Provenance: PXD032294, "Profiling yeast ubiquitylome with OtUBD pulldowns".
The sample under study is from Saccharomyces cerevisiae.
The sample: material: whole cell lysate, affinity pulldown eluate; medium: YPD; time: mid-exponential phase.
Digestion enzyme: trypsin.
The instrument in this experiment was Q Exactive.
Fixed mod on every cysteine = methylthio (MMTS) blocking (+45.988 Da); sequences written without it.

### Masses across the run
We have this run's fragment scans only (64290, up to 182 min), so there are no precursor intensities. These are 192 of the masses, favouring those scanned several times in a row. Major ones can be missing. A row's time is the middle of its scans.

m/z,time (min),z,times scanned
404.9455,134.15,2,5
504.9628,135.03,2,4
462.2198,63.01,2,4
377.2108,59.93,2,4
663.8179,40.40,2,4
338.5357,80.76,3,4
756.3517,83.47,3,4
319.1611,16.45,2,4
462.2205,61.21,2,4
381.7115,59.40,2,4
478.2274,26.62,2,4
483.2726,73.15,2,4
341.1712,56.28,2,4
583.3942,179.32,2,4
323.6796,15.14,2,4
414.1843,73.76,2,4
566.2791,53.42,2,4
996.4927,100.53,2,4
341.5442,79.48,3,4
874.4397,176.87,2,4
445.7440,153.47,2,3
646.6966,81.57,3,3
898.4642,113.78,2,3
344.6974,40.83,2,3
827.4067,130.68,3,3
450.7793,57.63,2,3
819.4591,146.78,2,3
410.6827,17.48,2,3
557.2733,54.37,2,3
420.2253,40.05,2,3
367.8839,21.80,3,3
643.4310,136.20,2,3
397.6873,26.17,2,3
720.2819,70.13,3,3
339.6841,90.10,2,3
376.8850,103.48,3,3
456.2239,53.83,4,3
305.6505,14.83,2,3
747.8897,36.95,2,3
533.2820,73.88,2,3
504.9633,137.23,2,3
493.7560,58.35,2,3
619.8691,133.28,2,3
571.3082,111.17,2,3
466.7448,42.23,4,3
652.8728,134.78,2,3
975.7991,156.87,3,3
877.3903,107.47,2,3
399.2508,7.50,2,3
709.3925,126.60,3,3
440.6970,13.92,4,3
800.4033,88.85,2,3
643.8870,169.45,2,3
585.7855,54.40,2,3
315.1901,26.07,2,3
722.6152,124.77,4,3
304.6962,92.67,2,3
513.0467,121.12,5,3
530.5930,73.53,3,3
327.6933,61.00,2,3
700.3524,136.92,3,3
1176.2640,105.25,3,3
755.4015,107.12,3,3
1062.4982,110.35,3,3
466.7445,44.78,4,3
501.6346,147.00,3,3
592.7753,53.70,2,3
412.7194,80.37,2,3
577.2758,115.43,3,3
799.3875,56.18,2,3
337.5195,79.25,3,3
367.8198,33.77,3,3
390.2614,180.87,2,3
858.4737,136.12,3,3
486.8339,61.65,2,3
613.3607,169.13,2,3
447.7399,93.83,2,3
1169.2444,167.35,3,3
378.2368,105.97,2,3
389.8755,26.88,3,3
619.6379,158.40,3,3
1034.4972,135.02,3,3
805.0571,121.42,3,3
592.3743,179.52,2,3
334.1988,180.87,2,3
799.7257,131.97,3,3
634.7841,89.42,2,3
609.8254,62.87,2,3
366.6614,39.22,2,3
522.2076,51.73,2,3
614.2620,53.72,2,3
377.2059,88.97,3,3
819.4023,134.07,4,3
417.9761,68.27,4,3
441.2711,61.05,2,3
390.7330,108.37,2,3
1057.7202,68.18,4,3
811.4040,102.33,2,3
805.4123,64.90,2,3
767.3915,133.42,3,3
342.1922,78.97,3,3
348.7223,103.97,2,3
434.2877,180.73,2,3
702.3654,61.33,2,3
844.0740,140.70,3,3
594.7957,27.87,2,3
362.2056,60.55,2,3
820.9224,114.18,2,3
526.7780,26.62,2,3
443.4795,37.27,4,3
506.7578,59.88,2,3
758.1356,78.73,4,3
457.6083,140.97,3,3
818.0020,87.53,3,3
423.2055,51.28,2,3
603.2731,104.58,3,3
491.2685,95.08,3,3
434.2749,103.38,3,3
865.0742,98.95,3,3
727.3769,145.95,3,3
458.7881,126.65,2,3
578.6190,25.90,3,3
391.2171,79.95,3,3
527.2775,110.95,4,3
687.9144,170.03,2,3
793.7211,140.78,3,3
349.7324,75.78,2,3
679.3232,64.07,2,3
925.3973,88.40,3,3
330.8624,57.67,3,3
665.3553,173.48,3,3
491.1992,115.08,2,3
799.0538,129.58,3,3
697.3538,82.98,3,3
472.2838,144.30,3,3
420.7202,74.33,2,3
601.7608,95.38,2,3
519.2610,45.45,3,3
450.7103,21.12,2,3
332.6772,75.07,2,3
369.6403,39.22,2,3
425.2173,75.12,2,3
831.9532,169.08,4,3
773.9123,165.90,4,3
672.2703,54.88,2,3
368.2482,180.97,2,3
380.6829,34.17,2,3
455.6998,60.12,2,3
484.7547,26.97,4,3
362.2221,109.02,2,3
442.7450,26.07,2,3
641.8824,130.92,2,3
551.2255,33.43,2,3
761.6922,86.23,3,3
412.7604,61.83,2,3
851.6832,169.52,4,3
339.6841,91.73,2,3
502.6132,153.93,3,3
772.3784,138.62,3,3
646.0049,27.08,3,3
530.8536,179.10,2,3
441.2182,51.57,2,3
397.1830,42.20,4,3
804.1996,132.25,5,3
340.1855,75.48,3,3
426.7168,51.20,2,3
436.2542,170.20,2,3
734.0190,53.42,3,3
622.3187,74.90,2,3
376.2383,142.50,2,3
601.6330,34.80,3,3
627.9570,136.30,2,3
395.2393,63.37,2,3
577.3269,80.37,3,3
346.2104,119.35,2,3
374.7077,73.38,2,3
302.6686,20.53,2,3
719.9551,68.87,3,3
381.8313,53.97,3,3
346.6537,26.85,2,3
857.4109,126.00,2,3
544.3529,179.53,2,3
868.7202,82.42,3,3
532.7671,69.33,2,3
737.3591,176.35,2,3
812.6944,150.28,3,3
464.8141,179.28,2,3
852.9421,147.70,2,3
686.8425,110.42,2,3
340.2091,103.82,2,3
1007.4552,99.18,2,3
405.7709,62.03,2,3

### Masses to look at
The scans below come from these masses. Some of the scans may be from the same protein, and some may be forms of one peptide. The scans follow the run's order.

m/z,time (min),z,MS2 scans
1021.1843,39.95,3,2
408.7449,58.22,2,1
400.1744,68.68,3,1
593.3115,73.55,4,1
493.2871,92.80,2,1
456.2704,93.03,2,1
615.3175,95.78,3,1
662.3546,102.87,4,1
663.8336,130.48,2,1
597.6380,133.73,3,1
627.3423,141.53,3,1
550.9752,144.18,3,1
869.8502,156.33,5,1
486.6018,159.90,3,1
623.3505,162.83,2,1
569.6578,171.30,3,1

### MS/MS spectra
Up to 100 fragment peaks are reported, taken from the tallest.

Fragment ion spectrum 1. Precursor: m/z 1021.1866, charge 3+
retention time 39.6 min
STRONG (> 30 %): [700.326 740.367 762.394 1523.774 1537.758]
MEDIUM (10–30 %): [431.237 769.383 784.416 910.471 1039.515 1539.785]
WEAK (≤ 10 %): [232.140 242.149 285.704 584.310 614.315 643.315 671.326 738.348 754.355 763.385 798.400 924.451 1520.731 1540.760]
Marked peaks: nothing assigned
Proposed peptides: unknown

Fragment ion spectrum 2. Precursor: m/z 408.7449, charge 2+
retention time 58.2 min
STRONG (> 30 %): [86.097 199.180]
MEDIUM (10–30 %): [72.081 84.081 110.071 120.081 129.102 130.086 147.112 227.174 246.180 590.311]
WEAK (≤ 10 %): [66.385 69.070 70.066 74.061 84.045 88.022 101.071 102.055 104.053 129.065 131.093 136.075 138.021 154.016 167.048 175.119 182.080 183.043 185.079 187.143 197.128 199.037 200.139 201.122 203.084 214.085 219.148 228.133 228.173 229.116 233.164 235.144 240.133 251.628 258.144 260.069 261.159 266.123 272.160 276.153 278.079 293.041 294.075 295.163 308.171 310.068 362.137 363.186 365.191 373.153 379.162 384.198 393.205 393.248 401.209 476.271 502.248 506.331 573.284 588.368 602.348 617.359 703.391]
Marked peaks: 147.11 [y1 +K]; 276.15 [y2 +E]; 363.19 [y3 +S]; 476.27 [y4 +L]; 590.31 [y5 +N]; 703.39 [y6 +I]; 227.17 [b2 +LI]; 129.10 [y1-H2O]; 130.09 [y1-NH3]; 258.14 [y2-H2O]; 573.28 [y5-NH3]; 199.18 [a2]; 200.14 [int. IN-CO]; 201.12 [int. LS]; 228.13 [int. IN]; 84.05 [Imm-E-H2O]; 84.08 [Imm-K-NH3]; 86.10 [Imm-L/I]; 102.06 [Imm-E]
Proposed peptides:
#1 LINLSEK (0.95)

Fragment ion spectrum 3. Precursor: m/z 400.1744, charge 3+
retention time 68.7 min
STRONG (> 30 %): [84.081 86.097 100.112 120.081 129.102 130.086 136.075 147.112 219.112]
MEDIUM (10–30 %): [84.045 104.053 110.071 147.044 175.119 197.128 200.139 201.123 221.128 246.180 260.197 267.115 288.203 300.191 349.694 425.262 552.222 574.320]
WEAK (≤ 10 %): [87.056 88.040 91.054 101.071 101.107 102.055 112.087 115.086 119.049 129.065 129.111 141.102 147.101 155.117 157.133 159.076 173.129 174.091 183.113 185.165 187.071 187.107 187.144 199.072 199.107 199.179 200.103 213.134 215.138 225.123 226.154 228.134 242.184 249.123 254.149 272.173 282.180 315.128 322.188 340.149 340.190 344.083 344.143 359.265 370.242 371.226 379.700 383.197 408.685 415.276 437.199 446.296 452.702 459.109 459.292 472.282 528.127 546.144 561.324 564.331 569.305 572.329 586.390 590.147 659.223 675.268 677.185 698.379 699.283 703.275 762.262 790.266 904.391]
Marked peaks: 147.11 [y1 +K]; 246.18 [y2 +V]; 359.27 [y3 +I]; 446.30 [y4 +S]; 561.32 [y5 +D]; 698.38 [y6 +H]; 349.69 [y6 2+]; 904.39 [y8 +GC]; 452.70 [y8 2+]; 129.10 [y1-H2O]; 130.09 [y1-NH3]; 215.14 [y4-NH3 2+]; 267.12 [a2]; 282.18 [int. SIV-H2O]; 300.19 [int. SIV]; 344.08 [int. GCH]; 459.11 [int. GCHD]; 84.08 [Imm-K-NH3]; 86.10 [Imm-L/I]; 88.04 [Imm-D]; 101.11 [Imm-K]; 104.05 [Imm-M]; 110.07 [Imm-H]; 136.08 [Imm-Y]
Proposed peptides:
#1 YMGCHDSIVK (0.99)

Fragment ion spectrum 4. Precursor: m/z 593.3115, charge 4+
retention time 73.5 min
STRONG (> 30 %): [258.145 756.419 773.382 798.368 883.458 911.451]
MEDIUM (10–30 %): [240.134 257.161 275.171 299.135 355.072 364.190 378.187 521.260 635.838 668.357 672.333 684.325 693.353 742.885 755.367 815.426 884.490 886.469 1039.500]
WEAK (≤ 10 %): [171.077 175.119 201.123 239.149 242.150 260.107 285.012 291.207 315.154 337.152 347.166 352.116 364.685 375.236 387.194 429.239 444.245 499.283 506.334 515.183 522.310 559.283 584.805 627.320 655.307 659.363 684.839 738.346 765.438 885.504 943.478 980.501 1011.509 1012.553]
Marked peaks: 175.12 [y1 +R]; 375.24 [y3 +SI]; 522.31 [y4 +F]; 659.36 [y5 +H]; 756.42 [y6 +P]; 635.84 [y11 2+]; 693.35 [y12 2+ +D]; 742.89 [y13 2+ +V]; 444.25 [b4]; 672.33 [b6 +NN]; 773.38 [b7 +T]; 387.19 [b7 2+]; 886.47 [b8 +I]; 627.32 [y11-NH3 2+]; 684.84 [y12-NH3 2+]; 655.31 [b6-NH3]; 755.37 [b7-H2O]; 378.19 [b7-H2O 2+]; 429.24 [int. TIVD]
Proposed peptides:
#1 KLSDNNTIVDGSNQKPHFSIR (0.99)

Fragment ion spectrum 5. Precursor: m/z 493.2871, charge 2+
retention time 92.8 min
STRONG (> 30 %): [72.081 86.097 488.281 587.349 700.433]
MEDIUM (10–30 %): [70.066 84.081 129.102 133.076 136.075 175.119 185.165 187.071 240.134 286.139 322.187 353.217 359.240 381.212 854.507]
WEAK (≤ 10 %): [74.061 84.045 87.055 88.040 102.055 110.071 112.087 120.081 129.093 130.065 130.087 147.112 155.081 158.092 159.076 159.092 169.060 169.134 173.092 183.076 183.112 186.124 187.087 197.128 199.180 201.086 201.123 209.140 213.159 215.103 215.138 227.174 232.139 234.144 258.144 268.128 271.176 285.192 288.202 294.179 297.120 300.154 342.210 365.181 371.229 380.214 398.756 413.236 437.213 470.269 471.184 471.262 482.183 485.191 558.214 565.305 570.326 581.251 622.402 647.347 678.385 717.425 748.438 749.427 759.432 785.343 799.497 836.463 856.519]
Marked peaks: 175.12 [y1 +R]; 288.20 [y2 +L]; 359.24 [y3 +A]; 488.28 [y4 +E]; 587.35 [y5 +V]; 294.18 [y5 2+]; 700.43 [y6 +L]; 799.50 [y7 +V]; 856.52 [y8 +G]; 187.07 [b2 +EG]; 286.14 [b3 +V]; 158.09 [y1-NH3]; 271.18 [y2-NH3]; 342.21 [y3-NH3]; 470.27 [y4-H2O]; 570.33 [y5-NH3]; 169.06 [b2-H2O]; 268.13 [b3-H2O]; 381.21 [b4-H2O]; 102.06 [a1]; 159.08 [a2]; 258.14 [a3]; 173.09 [int. EA-CO]; 183.08 [int. EA-H2O]; 185.17 [int. VL-CO]; 201.09 [int. EA]; 213.16 [int. VL]; 300.15 [int. VEA]; 413.24 [int. LVEA]; 72.08 [Imm-V]; 84.05 [Imm-E-H2O]; 86.10 [Imm-L/I]; 112.09 [Imm-R-NH3]
Proposed peptides:
#1 EGVLVEALR (0.99)

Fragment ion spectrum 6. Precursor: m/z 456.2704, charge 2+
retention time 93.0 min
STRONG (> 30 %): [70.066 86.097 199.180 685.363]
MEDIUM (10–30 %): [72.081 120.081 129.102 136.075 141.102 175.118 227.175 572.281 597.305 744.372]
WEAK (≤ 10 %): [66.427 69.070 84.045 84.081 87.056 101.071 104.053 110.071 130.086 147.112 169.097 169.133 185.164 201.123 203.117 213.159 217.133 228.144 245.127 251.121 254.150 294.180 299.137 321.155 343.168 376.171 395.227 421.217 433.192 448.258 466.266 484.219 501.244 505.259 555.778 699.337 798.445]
Marked peaks: 175.12 [y1 +R]; 501.24 [y3 +YY]; 572.28 [y4 +A]; 685.36 [y5 +L]; 798.45 [y6 +L]; 227.18 [b2 +IL]; 321.16 [y2-NH3]; 484.22 [y3-NH3]; 199.18 [a2]; 86.10 [Imm-L/I]; 136.08 [Imm-Y]
Proposed peptides:
#1 ILLAYYR (0.99)
Looks chimeric with: APFMATFK (2+, m/z 456.74): 147.11 [y1]; 169.10 [b2]; 294.18 [y2]; 395.23 [y3]; 466.27 [y4]; 597.31 [y5]; 744.37 [y6]

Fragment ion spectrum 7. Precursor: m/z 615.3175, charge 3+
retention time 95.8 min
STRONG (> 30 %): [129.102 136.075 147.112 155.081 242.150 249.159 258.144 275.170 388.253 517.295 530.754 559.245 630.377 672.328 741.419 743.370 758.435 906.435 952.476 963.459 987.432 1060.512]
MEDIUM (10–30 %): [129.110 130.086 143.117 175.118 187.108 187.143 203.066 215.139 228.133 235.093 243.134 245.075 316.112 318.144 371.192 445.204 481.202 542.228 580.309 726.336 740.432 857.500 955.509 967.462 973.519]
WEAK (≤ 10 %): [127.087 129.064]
Marked peaks: 147.11 [y1 +K]; 275.17 [y2 +Q]; 388.25 [y3 +I]; 517.30 [y4 +E]; 630.38 [y5 +L]; 758.44 [y6 +Q]; 857.50 [y7 +V]; 203.07 [b2 +SD]; 445.20 [b4 +NK]; 559.25 [b5 +N]; 672.33 [b6 +I]; 743.37 [b7 +A]; 987.43 [b9 +ED]; 129.10 [y1-H2O]; 130.09 [y1-NH3]; 258.14 [y2-NH3]; 740.43 [y6-H2O]; 741.42 [y6-NH3]; 955.51 [y8-NH3]; 726.34 [b7-NH3]; 215.14 [int. LE-CO]; 228.13 [int. NI]; 242.15 [int. QL]; 243.13 [int. LE]; 245.08 [int. ED]; 316.11 [int. AED]; 371.19 [int. QLE]
Proposed peptides:
#1 SDNKNIAEDVQLEIQK (0.99)

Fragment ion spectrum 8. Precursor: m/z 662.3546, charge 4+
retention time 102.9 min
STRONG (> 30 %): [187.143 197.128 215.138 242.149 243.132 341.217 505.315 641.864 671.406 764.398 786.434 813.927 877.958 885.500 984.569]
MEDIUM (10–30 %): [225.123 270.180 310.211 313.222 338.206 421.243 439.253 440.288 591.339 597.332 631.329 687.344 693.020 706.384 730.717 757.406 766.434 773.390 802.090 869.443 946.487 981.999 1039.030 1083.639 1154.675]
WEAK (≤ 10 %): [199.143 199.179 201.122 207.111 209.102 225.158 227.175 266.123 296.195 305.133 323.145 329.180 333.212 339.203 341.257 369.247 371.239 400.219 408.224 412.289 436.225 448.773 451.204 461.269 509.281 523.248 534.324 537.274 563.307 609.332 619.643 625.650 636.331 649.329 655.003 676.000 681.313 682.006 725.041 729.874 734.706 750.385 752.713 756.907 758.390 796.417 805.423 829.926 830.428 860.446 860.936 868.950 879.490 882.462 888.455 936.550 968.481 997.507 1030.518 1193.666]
Marked peaks: 371.24 [y3 +PVR]; 448.77 [y8 2+]; 505.32 [y9 2+ +I]; 591.34 [y11 2+ +GD]; 641.86 [y12 2+ +T]; 706.38 [y13 2+ +E]; 756.91 [y14 2+ +T]; 813.93 [y15 2+ +N]; 877.96 [y16 2+ +Q]; 946.49 [y17 2+ +H]; 631.33 [y17 3+]; 982.00 [y18 2+ +A]; 655.00 [y18 3+]; 1039.03 [y19 2+ +N]; 693.02 [y19 3+]; 730.72 [y20 3+ +L]; 764.40 [y21 3+ +T]; 802.09 [y22 3+ +I]; 243.13 [b2 +EL]; 766.43 [y7-NH3]; 805.42 [y15-NH3 2+]; 868.95 [y16-H2O 2+]; 869.44 [y16-NH3 2+]; 1030.52 [y19-NH3 2+]; 225.12 [b2-H2O]; 338.21 [b3-H2O]; 439.25 [b4-H2O]; 215.14 [a2]; 242.15 [int. LGA]; 323.15 [int. NAH]; 329.18 [int. TLN]; 400.22 [int. TLNA]; 436.23 [int. LNAH]; 451.20 [int. NAHQ]; 757.41 [y14 2+ M+1]
Proposed peptides:
#1 ELITLNAHQNTETGDILGAQRPVR (0.99)

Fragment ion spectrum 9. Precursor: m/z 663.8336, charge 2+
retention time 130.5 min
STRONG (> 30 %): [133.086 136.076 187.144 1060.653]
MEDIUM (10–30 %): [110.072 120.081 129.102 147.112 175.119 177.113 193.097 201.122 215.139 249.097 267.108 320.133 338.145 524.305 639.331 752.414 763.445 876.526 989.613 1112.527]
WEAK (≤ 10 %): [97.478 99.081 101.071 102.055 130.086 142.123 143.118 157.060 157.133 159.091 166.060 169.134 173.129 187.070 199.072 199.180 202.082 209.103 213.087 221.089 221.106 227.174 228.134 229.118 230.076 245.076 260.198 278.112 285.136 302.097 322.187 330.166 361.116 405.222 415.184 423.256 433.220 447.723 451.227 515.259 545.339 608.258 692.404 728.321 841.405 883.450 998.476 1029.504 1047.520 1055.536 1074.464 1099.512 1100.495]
Marked peaks: 147.11 [y1 +K]; 260.20 [y2 +I]; 423.26 [y3 +Y]; 524.31 [y4 +T]; 639.33 [y5 +D]; 752.41 [y6 +L]; 883.45 [y7 +M]; 998.48 [y8 +D]; 1112.53 [y9 +N]; 215.14 [b2 +TL]; 129.10 [y1-H2O]; 130.09 [y1-NH3]; 433.22 [y7-H2O 2+]; 187.14 [a2]; 330.17 [int. LDT]; 361.12 [int. NDM]; 136.08 [Imm-Y]
Proposed peptides:
#1 TLNDMLDTYIK (0.99)

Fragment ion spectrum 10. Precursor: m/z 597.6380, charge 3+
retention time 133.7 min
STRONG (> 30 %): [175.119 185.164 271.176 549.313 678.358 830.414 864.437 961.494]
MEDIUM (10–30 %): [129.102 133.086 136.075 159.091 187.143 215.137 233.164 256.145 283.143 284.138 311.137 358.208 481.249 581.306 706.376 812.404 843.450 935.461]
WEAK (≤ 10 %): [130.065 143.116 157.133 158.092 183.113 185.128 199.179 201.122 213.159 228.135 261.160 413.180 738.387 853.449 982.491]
Marked peaks: 175.12 [y1 +R]; 549.31 [y4 +FNL]; 678.36 [y5 +E]; 864.44 [y6 +W]; 961.49 [y7 +P]; 481.25 [y7 2+]; 830.41 [b8]; 158.09 [y1-NH3]; 271.18 [y2-NH3]; 812.40 [b8-H2O]; 228.14 [int. NL]; 256.15 [int. PW-CO]; 284.14 [int. PW]; 413.18 [int. PWE]; 159.09 [Imm-W]
Proposed peptides:
#1 KLWGNSGSPWEFNLR (0.90)

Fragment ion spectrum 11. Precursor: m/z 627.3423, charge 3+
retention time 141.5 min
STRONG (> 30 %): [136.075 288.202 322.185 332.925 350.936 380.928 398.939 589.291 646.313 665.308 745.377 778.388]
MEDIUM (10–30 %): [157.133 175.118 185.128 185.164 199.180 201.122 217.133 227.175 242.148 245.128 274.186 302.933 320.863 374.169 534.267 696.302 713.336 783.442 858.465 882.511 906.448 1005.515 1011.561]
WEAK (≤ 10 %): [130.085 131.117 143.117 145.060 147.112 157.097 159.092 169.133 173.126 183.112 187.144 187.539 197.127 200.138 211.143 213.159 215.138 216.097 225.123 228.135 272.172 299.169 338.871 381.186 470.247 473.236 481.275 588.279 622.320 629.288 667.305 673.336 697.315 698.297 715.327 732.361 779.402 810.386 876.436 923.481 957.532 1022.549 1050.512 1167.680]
Marked peaks: 147.11 [y1 +K]; 589.29 [y6]; 646.31 [y7 +G]; 745.38 [y8 +V]; 858.47 [y9 +L]; 957.53 [y10 +V]; 1167.68 [y12 +PL]; 185.13 [b2 +AI]; 299.17 [b3 +N]; 713.34 [b6 +NNW]; 810.39 [b7 +P]; 1022.55 [b9 +LV]; 130.09 [y1-NH3]; 629.29 [y7-NH3]; 696.30 [b6-NH3]; 906.45 [b8-NH3]; 1005.52 [b9-NH3]; 157.13 [a2]; 159.09 [Imm-W]
Proposed peptides:
#1 AINNNWPLVLVGPSNSGK (0.90)

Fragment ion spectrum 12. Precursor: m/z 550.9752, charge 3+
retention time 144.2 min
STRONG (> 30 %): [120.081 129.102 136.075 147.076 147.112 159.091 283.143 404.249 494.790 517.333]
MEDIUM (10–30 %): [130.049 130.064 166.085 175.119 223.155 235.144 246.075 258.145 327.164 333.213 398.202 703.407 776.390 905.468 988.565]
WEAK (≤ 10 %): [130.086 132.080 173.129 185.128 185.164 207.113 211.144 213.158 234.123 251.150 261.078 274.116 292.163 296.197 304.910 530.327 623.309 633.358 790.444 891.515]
Marked peaks: 147.11 [y1 +K]; 333.21 [y3 +SV]; 404.25 [y4 +A]; 517.33 [y5 +I]; 703.41 [y6 +W]; 790.44 [y7 +S]; 905.47 [y8 +D]; 633.36 [b5]; 129.10 [y1-H2O]; 130.09 [y1-NH3]; 235.14 [a2]; 185.13 [int. IA]; 258.15 [int. KE]; 274.12 [int. SW]; 292.16 [int. YK]; 136.08 [Imm-Y]; 159.09 [Imm-W]
Proposed peptides:
#1 VYKELIDSWIASVK (0.99)

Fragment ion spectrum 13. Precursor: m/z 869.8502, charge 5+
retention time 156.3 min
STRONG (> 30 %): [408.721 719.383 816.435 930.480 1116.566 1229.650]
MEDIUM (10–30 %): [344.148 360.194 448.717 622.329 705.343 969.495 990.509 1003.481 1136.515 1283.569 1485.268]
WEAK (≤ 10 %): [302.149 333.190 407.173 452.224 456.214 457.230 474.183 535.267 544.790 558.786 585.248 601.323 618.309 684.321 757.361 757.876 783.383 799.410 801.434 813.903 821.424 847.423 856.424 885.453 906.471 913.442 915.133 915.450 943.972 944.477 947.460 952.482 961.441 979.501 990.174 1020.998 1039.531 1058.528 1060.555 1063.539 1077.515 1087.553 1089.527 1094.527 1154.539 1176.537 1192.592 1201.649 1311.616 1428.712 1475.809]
Marked peaks: 452.22 [y4]; 622.33 [y6 +GI]; 719.38 [y7 +P]; 360.19 [y7 2+]; 816.44 [y8 +P]; 408.72 [y8 2+]; 930.48 [y9 +N]; 1058.53 [y10 +Q]; 1039.53 [y28 3+]; 457.23 [b4]; 969.50 [b8]; 1116.57 [b9 +F]; 558.79 [b9 2+]; 1229.65 [b10 +I]; 952.48 [b24 3+]; 990.17 [b25 3+ +L]; 799.41 [y8-NH3]; 913.44 [y9-NH3]; 1201.65 [a10]; 585.25 [int. PETQE]; 684.32 [int. PETQEV]; 990.51 [b25 3+ M+1]
Proposed peptides:
#1 LLDDNRELFIPETQEVVHPHPDFLLFATQNPPGIYGGR (0.90)

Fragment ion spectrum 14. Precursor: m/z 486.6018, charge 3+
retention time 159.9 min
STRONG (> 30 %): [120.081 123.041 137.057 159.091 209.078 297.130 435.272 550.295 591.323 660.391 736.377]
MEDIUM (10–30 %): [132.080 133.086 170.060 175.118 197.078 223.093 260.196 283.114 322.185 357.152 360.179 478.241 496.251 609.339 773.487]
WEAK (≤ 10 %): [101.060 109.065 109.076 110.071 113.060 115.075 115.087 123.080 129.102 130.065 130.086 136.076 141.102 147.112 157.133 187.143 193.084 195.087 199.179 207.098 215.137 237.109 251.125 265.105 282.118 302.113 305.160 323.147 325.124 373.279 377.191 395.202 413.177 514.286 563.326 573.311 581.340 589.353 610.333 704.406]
Marked peaks: 175.12 [y1 +R]; 322.19 [y2 +F]; 435.27 [y3 +I]; 550.30 [y4 +D]; 736.38 [y5 +W]; 195.09 [b2 +GH]; 282.12 [b3 +S]; 395.20 [b4 +I]; 496.25 [b5 +T]; 609.34 [b6 +L]; 305.16 [y2-NH3]; 360.18 [y5-NH3 2+]; 377.19 [b4-H2O]; 478.24 [b5-H2O]; 591.32 [b6-H2O]; 704.41 [b7-H2O]; 581.34 [a6]; 187.14 [int. IT-CO]; 215.14 [int. IT]; 302.11 [int. WD]; 110.07 [Imm-H]; 120.08 [Imm-F]; 159.09 [Imm-W]
Proposed peptides:
#1 GHSITLLWDIFR (0.99)

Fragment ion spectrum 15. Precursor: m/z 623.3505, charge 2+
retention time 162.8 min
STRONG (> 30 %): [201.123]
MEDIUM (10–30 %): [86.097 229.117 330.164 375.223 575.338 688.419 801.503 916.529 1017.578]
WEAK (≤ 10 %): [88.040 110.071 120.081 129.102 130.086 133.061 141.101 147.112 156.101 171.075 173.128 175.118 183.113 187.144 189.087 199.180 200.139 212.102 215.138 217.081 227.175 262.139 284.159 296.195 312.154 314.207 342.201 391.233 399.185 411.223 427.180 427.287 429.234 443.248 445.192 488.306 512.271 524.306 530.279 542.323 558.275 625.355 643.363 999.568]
Marked peaks: 147.11 [y1 +K]; 262.14 [y2 +D]; 375.22 [y3 +I]; 488.31 [y4 +I]; 575.34 [y5 +S]; 688.42 [y6 +L]; 801.50 [y7 +L]; 916.53 [y8 +D]; 1017.58 [y9 +T]; 229.12 [b2 +DI]; 330.16 [b3 +T]; 445.19 [b4 +D]; 558.28 [b5 +L]; 129.10 [y1-H2O]; 130.09 [y1-NH3]; 999.57 [y9-H2O]; 312.15 [b3-H2O]; 427.18 [b4-H2O]; 88.04 [a1]; 201.12 [a2]; 530.28 [a5]; 187.14 [int. IT-CO]; 189.09 [int. TD-CO]; 199.18 [int. LL-CO]; 215.14 [int. IT]; 217.08 [int. TD]; 227.18 [int. LL]; 296.20 [int. LLS-H2O]; 314.21 [int. LLS]; 342.20 [int. DLL]; 427.29 [int. LLSI]; 429.23 [int. DLLS]; 443.25 [int. ITDL]; 86.10 [Imm-L/I]
Proposed peptides:
#1 DITDLLSIIDK (0.99)

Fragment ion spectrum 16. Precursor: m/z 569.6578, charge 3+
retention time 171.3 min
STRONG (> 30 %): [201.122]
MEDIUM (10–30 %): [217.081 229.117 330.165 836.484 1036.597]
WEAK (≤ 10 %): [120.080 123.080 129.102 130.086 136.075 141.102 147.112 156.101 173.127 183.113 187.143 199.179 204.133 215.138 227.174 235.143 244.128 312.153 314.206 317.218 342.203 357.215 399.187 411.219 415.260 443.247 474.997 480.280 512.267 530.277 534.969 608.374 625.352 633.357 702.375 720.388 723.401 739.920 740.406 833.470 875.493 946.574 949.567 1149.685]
Against scan 15, the neutral mass is about 461.27 Da heavier. The peaks in common include scan 15's b2, b3 and y1. Moved by the same mass: scan 15's y2 to 723.40 (y6 here), y3 to 836.48 (y7 here), y4 to 949.57 (y8 here), y5 to 1036.60 (y9 here), y6 to 1149.69 (y10 here).
Marked peaks: 147.11 [y1 +K]; 204.13 [y2 +G]; 317.22 [y3 +I]; 480.28 [y4 +Y]; 608.37 [y5 +K]; 723.40 [y6 +D]; 836.48 [y7 +I]; 949.57 [y8 +I]; 1036.60 [y9 +S]; 1149.69 [y10 +L]; 739.92 [y13 2+ +TDL]; 229.12 [b2 +DI]; 330.17 [b3 +T]; 129.10 [y1-H2O]; 130.09 [y1-NH3]; 312.15 [b3-H2O]; 201.12 [a2]; 187.14 [int. IT-CO]; 199.18 [int. LL-CO]; 215.14 [int. IT]; 217.08 [int. TD]; 227.17 [int. LL]; 244.13 [int. DK]; 314.21 [int. LLS]; 342.20 [int. DLL]; 357.22 [int. IDK]; 443.25 [int. ITDL]; 136.08 [Imm-Y]
Proposed peptides:
#1 DITDLLSIIDKYIGK (0.98)

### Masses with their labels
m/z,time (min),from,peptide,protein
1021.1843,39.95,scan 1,not assigned,-
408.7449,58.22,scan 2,LINLSEK,MDN1
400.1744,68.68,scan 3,YMGCHDSIVK,MDN1
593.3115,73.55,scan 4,KLSDNNTIVDGSNQKPHFSIR,MDN1
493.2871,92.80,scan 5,EGVLVEALR,MDN1
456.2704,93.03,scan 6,ILLAYYR,MDN1
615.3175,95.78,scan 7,SDNKNIAEDVQLEIQK,MDN1
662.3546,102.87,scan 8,ELITLNAHQNTETGDILGAQRPVR,MDN1
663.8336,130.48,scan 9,TLNDMLDTYIK,MDN1
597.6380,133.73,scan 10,KLWGNSGSPWEFNLR,MDN1
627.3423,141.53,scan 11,AINNNWPLVLVGPSNSGK,MDN1
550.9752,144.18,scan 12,VYKELIDSWIASVK,MDN1
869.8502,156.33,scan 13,LLDDNRELFIPETQEVVHPHPDFLLFATQNPPGIYGGR,MDN1
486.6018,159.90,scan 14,GHSITLLWDIFR,MDN1
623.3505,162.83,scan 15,DITDLLSIIDK,MDN1
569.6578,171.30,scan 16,DITDLLSIIDKYIGK,MDN1

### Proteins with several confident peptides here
- Scans 2, 3, 4, 5, 6, 7, 8, 9, 10, 11, 12, 13, 14, 15 and 16: 15 peptides of Midasin (MDN1, Q12019). These scans cover residues 135-141, 193-203, 331-340, 907-921, 942-962, 1134-1142, 1166-1203, 1388-1411, 1448-1463, 1926-1940, 2043-2060, 2571-2584, 2610-2621 and 2637-2643 of its 4910 residues.